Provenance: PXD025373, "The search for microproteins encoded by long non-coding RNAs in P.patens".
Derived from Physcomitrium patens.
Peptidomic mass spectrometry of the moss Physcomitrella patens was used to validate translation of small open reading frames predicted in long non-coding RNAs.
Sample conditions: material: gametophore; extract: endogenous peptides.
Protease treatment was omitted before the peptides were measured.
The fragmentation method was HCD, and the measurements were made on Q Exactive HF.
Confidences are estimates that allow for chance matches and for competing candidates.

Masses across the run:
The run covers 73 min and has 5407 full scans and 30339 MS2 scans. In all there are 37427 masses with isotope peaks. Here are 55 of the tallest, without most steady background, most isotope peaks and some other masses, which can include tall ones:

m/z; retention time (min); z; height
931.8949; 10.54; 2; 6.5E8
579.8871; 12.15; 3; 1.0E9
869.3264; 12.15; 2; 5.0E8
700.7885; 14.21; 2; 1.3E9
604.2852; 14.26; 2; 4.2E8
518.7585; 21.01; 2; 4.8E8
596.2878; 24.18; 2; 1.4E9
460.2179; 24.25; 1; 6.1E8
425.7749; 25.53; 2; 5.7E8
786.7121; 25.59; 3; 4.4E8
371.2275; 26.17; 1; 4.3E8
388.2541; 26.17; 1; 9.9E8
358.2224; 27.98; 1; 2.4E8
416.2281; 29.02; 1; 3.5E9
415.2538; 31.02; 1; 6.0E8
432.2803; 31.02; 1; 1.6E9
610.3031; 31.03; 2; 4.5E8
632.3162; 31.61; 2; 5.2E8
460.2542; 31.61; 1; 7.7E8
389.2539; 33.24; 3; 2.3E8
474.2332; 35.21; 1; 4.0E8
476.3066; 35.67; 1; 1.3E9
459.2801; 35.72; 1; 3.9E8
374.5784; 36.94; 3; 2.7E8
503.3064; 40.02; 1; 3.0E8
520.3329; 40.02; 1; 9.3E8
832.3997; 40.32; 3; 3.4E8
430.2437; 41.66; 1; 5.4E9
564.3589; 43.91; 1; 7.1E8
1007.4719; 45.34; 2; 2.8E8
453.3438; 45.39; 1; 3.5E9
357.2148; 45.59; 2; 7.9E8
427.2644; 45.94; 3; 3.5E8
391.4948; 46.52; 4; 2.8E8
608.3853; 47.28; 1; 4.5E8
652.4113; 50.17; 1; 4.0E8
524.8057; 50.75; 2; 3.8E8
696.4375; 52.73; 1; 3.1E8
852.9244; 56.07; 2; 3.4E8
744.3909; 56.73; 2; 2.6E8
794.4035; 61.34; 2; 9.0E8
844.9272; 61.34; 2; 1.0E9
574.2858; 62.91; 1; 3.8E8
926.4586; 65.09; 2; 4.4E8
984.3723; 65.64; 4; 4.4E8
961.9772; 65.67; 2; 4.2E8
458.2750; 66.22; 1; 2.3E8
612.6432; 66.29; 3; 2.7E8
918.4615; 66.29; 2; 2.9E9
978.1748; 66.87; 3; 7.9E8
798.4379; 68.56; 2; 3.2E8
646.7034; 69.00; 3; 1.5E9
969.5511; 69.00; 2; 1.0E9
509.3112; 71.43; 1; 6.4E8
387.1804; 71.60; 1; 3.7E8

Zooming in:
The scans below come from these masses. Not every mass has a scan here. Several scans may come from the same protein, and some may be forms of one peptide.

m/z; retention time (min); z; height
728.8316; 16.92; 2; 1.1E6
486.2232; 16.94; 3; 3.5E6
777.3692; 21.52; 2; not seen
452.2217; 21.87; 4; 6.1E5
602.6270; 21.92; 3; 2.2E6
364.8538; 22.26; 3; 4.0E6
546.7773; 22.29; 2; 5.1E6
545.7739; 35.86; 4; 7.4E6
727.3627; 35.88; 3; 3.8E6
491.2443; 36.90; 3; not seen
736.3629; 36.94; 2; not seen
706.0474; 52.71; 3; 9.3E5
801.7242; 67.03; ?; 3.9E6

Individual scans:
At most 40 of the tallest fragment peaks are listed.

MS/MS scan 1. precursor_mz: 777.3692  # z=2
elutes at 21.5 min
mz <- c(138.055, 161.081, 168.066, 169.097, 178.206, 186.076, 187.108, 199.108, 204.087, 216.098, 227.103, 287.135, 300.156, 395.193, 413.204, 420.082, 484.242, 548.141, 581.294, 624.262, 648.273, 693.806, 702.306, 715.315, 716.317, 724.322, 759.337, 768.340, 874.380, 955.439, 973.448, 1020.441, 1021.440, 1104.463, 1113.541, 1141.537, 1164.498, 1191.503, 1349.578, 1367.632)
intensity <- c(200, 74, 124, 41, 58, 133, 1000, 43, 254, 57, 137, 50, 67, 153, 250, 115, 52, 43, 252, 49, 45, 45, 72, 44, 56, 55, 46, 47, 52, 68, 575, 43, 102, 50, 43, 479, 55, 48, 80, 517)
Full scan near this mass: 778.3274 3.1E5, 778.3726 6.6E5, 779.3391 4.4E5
Putative peptide: KEEPSSSEVPAPEPA - 0.90
Assigned peaks:
m/z 187.11: y2
m/z 413.20: y4
m/z 581.29: y6
m/z 484.24: b4
m/z 874.38: b8
m/z 973.45: b9
m/z 1141.54: b11
m/z 1367.63: b13
m/z 169.10: y2-H2O
m/z 395.19: y4-H2O
m/z 955.44: b9-H2O
m/z 1113.54: a11
m/z 199.11: internal-EP-CO
m/z 227.10: internal-EP

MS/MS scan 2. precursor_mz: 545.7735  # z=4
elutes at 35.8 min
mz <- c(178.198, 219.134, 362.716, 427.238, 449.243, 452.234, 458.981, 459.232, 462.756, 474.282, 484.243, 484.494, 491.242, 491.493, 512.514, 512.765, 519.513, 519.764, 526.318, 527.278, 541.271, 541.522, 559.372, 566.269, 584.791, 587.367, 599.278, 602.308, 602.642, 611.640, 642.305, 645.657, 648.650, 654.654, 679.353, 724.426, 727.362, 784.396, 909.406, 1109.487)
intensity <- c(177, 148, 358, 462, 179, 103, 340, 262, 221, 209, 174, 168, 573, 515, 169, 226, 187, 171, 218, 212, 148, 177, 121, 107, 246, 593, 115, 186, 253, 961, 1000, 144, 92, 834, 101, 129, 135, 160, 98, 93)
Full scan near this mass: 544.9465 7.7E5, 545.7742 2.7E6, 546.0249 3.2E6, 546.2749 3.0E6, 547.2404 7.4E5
Putative peptide: RAFVIHEAEDDLGKGGHELS - 0.99
Assigned peaks:
m/z 219.13: y2
m/z 599.28: y6
m/z 784.40: y8
m/z 449.24: y9^2
m/z 474.28: b4
m/z 587.37: b5
m/z 724.43: b6
m/z 362.72: b6^2
m/z 427.24: b7^2
m/z 462.76: b8^2
m/z 527.28: b9^2
m/z 584.79: b10^2
m/z 642.31: b11^2
m/z 611.64: b17^3
m/z 654.65: b18^3
m/z 559.37: a5
m/z 541.27: p-H2O^4
m/z 541.52: p-NH3^4
m/z 727.36: p^3

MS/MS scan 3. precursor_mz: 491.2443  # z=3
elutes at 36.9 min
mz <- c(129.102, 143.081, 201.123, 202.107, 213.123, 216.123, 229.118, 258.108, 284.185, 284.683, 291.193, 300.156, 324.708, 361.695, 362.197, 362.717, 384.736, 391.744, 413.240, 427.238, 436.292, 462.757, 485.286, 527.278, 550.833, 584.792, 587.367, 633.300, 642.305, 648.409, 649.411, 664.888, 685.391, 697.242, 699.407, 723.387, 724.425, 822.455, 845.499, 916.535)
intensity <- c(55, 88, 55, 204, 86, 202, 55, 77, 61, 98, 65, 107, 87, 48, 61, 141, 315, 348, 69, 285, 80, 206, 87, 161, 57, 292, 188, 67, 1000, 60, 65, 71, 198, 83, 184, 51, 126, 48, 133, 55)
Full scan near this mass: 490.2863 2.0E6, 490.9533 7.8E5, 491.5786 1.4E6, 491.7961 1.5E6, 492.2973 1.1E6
Compared with scan 2, this peptide measures about 708.35 Da lighter. Recurring here: scan 2's b5, b6, b6^2, b7^2, b8^2, b9^2, b10^2 and b11^2.
Putative peptide: RAFVIHEAEDDLG - 0.99
Assigned peaks:
m/z 587.37: b5
m/z 724.43: b6
m/z 362.72: b6^2
m/z 427.24: b7^2
m/z 462.76: b8^2
m/z 527.28: b9^2
m/z 584.79: b10^2
m/z 642.31: b11^2
m/z 633.30: b11-H2O^2
m/z 201.12: internal-DL-CO
m/z 229.12: internal-DL

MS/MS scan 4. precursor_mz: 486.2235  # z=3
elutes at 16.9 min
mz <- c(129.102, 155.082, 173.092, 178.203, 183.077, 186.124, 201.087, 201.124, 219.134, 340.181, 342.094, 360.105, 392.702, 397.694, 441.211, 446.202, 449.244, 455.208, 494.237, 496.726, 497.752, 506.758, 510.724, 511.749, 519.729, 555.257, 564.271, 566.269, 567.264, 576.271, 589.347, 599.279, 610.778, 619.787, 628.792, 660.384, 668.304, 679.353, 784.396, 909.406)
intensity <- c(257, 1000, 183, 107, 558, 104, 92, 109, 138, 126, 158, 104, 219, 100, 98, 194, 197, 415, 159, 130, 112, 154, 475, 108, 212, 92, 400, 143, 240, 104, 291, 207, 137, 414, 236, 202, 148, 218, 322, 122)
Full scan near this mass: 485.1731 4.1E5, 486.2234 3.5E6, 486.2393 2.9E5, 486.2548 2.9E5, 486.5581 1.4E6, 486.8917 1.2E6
Against scan 2, this peptide measures about 723.42 Da lighter. Shared peaks include that scan's y2, y6, y8 and y9^2.
Putative peptide: EAEDDLGKGGHELS - 0.99
Assigned peaks:
m/z 219.13: y2
m/z 599.28: y6
m/z 784.40: y8
m/z 392.70: y8^2
m/z 449.24: y9^2
m/z 506.76: y10^2
m/z 564.27: y11^2
m/z 628.79: y12^2
m/z 201.09: b2
m/z 201.12: y2-H2O
m/z 497.75: y10-H2O^2
m/z 619.79: y12-H2O^2
m/z 183.08: b2-H2O
m/z 173.09: a2
m/z 342.09: internal-EDD-H2O
m/z 360.11: internal-EDD

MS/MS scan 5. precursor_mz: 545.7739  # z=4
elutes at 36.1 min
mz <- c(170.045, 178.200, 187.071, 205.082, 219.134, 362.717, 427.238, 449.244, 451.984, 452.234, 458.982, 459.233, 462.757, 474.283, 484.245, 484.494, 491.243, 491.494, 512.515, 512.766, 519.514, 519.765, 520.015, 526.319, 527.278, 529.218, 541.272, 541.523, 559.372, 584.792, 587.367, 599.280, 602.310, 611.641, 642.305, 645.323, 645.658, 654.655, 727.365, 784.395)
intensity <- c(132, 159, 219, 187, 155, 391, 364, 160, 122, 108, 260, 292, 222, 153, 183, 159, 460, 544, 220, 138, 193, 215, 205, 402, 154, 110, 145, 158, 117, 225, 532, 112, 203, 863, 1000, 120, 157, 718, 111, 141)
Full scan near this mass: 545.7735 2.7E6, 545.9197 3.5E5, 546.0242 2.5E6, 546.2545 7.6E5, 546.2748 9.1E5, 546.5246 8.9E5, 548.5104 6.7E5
The same precursor as scan 2 and at about the same time. Recurring here: that scan's b10^2, b11^2, b17^3, b18^3, y2, y6, y8 and y9^2.
Putative peptide: RAFVIHEAEDDLGKGGHELS - 0.99
Assigned peaks:
m/z 219.13: y2
m/z 599.28: y6
m/z 784.40: y8
m/z 449.24: y9^2
m/z 474.28: b4
m/z 587.37: b5
m/z 362.72: b6^2
m/z 427.24: b7^2
m/z 462.76: b8^2
m/z 527.28: b9^2
m/z 584.79: b10^2
m/z 642.31: b11^2
m/z 611.64: b17^3
m/z 654.66: b18^3
m/z 559.37: a5
m/z 541.27: p-H2O^4
m/z 541.52: p-NH3^4
m/z 727.37: p^3

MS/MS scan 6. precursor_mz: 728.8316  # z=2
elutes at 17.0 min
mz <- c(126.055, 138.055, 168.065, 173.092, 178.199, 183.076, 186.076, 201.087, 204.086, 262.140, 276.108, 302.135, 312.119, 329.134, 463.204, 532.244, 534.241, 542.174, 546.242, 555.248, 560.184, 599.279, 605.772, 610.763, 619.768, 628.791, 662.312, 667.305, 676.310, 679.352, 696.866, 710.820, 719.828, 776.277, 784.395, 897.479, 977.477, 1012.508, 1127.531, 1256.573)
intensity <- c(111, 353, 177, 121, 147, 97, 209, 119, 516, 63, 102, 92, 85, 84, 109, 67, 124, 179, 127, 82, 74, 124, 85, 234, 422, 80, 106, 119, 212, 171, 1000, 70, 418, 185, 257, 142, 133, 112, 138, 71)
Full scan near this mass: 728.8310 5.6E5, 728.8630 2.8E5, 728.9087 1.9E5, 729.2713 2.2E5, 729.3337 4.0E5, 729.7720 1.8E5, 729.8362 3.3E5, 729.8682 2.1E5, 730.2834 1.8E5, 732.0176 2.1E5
Same neutral mass as scan 4, at another charge and at about the same time. Shared peaks include scan 4's b2, y6, y8 and y12^2.
Putative peptide: EAEDDLGKGGHELS - 0.99
Assigned peaks:
m/z 599.28: y6
m/z 784.40: y8
m/z 897.48: y9
m/z 1012.51: y10
m/z 1127.53: y11
m/z 1256.57: y12
m/z 628.79: y12^2
m/z 201.09: b2
m/z 560.18: b5
m/z 555.25: b11^2
m/z 619.77: b12^2
m/z 676.31: b13^2
m/z 183.08: b2-H2O
m/z 312.12: b3-H2O
m/z 542.17: b5-H2O
m/z 546.24: b11-H2O^2
m/z 610.76: b12-H2O^2
m/z 667.31: b13-H2O^2
m/z 173.09: a2
m/z 302.14: a3
m/z 719.83: p-H2O^2

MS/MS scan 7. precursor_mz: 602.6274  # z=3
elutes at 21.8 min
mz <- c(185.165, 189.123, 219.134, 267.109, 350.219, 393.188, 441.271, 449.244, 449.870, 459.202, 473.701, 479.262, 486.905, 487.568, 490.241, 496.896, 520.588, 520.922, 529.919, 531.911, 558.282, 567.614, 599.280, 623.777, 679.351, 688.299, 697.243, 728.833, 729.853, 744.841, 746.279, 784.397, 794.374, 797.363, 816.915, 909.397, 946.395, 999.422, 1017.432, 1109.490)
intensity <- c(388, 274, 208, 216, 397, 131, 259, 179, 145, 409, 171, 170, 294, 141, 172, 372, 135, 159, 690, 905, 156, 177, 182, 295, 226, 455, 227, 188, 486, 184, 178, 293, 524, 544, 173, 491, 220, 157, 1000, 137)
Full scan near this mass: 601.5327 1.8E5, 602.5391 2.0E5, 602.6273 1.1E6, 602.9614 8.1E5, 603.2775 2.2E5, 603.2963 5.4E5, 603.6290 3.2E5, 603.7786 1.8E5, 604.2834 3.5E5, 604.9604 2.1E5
Relative to scan 4, this peptide measures about 349.21 Da heavier. Shared peaks include scan 4's y2, y6, y8 and y9^2.
Putative peptide: VIHEAEDDLGKGGHELS - 0.99
Assigned peaks:
m/z 219.13: y2
m/z 599.28: y6
m/z 784.40: y8
m/z 449.24: y9^2
m/z 728.83: y14^2
m/z 797.36: y15^2
m/z 531.91: y15^3
m/z 350.22: b3
m/z 479.26: b4
m/z 794.37: b7
m/z 909.40: b8
m/z 729.85: b14^2
m/z 185.17: a2

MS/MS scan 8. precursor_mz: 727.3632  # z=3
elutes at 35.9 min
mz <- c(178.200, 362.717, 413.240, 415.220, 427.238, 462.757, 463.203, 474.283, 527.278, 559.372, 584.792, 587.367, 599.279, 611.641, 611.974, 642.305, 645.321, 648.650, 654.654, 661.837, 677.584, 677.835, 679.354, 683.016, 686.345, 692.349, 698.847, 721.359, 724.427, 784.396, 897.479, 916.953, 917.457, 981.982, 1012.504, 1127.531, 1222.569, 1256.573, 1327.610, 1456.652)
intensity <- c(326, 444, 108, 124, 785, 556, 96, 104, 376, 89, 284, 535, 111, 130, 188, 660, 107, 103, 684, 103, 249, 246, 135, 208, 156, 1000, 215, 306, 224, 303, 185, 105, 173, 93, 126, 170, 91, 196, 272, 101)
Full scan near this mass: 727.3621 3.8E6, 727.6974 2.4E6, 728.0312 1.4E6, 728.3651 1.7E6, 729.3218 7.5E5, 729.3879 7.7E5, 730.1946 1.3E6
Same neutral mass as scan 5, at another charge and at about the same time. Recurring here: that scan's b6^2, b7^2, b8^2, b9^2, b10^2, b11^2, y6 and y8.
Putative peptide: RAFVIHEAEDDLGKGGHELS - 0.99
Assigned peaks:
m/z 599.28: y6
m/z 784.40: y8
m/z 897.48: y9
m/z 1012.50: y10
m/z 1127.53: y11
m/z 1256.57: y12
m/z 1327.61: y13
m/z 1456.65: y14
m/z 474.28: b4
m/z 587.37: b5
m/z 724.43: b6
m/z 362.72: b6^2
m/z 427.24: b7^2
m/z 462.76: b8^2
m/z 527.28: b9^2
m/z 584.79: b10^2
m/z 642.31: b11^2
m/z 698.85: b12^2
m/z 916.95: b17^2
m/z 559.37: a5
m/z 721.36: p-H2O^3
m/z 917.46: b17^2+i

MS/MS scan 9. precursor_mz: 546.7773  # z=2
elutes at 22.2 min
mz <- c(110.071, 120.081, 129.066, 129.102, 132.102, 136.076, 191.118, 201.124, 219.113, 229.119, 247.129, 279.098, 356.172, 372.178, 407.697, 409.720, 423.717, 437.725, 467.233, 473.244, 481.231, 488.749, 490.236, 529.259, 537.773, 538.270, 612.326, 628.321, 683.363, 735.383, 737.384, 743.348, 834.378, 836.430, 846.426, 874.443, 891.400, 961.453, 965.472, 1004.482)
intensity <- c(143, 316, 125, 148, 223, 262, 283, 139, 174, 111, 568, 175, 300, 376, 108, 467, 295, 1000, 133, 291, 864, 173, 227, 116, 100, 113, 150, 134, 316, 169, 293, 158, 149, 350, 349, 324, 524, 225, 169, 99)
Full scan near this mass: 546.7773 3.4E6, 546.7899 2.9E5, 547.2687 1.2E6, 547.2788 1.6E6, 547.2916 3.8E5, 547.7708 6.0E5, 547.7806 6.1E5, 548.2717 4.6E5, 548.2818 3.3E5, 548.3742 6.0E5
Putative peptide: FAHKQAYDL - 0.98
Assigned peaks:
m/z 132.10: y1
m/z 247.13: y2
m/z 481.23: y4
m/z 737.38: y6
m/z 874.44: y7
m/z 437.73: y7^2
m/z 473.24: y8^2
m/z 219.11: b2
m/z 356.17: b3
m/z 612.33: b5
m/z 683.36: b6
m/z 846.43: b7
m/z 423.72: b7^2
m/z 961.45: b8
m/z 229.12: y2-H2O
m/z 191.12: a2
m/z 537.77: p-H2O^2
m/z 538.27: p-NH3^2
m/z 279.10: internal-YD
m/z 110.07: imm. H
m/z 120.08: imm. F
m/z 136.08: imm. Y

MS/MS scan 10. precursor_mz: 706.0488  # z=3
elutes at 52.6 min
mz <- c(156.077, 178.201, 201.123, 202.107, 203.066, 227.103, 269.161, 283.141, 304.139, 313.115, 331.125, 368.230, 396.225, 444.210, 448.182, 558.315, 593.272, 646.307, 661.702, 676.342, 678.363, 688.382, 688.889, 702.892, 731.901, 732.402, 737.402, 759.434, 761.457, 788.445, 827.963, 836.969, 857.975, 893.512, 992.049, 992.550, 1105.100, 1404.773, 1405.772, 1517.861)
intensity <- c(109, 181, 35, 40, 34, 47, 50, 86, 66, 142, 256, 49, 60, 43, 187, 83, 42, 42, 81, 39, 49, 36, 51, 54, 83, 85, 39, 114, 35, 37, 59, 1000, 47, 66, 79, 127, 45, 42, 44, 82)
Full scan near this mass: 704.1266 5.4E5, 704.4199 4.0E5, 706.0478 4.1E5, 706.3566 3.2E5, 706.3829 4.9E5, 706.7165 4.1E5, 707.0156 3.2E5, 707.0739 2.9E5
Putative peptide: DSQIPLSGPHSVVGRAFVIH - 0.90
Assigned peaks:
m/z 156.08: y1
m/z 269.16: y2
m/z 368.23: y3
m/z 688.38: y13^2
m/z 731.90: y14^2
m/z 788.45: y15^2
m/z 836.97: y16^2
m/z 893.51: y17^2
m/z 203.07: b2
m/z 331.13: b3
m/z 444.21: b4
m/z 827.96: y16-H2O^2
m/z 992.05: y19-H2O^2
m/z 992.55: y19-NH3^2
m/z 313.12: b3-H2O
m/z 201.12: internal-LS
m/z 688.89: y13^2+i
m/z 732.40: y14^2+i

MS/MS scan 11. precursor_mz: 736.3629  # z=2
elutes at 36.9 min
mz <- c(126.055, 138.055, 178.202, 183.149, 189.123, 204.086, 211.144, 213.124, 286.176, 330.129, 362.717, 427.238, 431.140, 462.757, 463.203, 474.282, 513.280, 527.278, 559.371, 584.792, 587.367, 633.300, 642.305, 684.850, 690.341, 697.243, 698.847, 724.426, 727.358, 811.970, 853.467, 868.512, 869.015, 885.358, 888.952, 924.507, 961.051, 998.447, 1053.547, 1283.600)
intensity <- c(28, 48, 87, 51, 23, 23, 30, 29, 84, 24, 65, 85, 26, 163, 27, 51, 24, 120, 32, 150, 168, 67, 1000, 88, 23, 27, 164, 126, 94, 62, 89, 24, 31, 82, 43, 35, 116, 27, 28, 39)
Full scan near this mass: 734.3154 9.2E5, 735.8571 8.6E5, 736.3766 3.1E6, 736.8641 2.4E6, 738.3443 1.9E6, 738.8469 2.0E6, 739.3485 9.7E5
The same neutral mass as scan 3, in a different charge state and at about the same time. Recurring here: that scan's b5, b6, b6^2, b7^2, b8^2, b9^2, b10^2 and b11^2.
Putative peptide: RAFVIHEAEDDLG - 0.99
Assigned peaks:
m/z 189.12: y2
m/z 885.36: y8
m/z 998.45: y9
m/z 474.28: b4
m/z 587.37: b5
m/z 724.43: b6
m/z 362.72: b6^2
m/z 853.47: b7
m/z 427.24: b7^2
m/z 924.51: b8
m/z 462.76: b8^2
m/z 1053.55: b9
m/z 527.28: b9^2
m/z 584.79: b10^2
m/z 1283.60: b11
m/z 642.31: b11^2
m/z 698.85: b12^2
m/z 633.30: b11-H2O^2
m/z 559.37: a5
m/z 727.36: p-H2O^2
m/z 330.13: internal-EAE
m/z 431.14: internal-AEDD

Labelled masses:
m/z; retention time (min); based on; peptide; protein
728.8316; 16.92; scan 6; EAEDDLGKGGHELS; Superoxide dismutase [Cu-Zn] (A0A7I4EKD8)
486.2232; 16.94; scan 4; EAEDDLGKGGHELS; Superoxide dismutase [Cu-Zn] (A0A7I4EKD8)
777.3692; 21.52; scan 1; KEEPSSSEVPAPEPA; SGT1-like protein (A0A2K1IN92)
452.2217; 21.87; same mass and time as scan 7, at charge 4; VIHEAEDDLGKGGHELS; Superoxide dismutase [Cu-Zn] (A0A7I4EKD8)
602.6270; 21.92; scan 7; VIHEAEDDLGKGGHELS; Superoxide dismutase [Cu-Zn] (A0A7I4EKD8)
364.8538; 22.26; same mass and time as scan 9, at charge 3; FAHKQAYDL; a variant or close relative of Photosystem I reaction center subunit II, chloroplastic (A0A2K1KTI1)
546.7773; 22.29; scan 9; FAHKQAYDL; a variant or close relative of Photosystem I reaction center subunit II, chloroplastic (A0A2K1KTI1)
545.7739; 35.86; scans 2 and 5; RAFVIHEAEDDLGKGGHELS; Superoxide dismutase [Cu-Zn] (A0A7I4EKD8)
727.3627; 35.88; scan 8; RAFVIHEAEDDLGKGGHELS; Superoxide dismutase [Cu-Zn] (A0A7I4EKD8)
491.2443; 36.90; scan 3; RAFVIHEAEDDLG; Superoxide dismutase [Cu-Zn] (A0A7I4EKD8)
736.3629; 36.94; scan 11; RAFVIHEAEDDLG; Superoxide dismutase [Cu-Zn] (A0A7I4EKD8)
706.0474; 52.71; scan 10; DSQIPLSGPHSVVGRAFVIH; Superoxide dismutase [Cu-Zn] (A0A7I4EKD8)
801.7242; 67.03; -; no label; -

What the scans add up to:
- Scans 2, 3, 4, 5, 6, 7, 8, 10 and 11: 5 peptides of Superoxide dismutase [Cu-Zn] (LOC112287048, A0A7I4EKD8). These scans cover residues 169-202 of its 222 residues.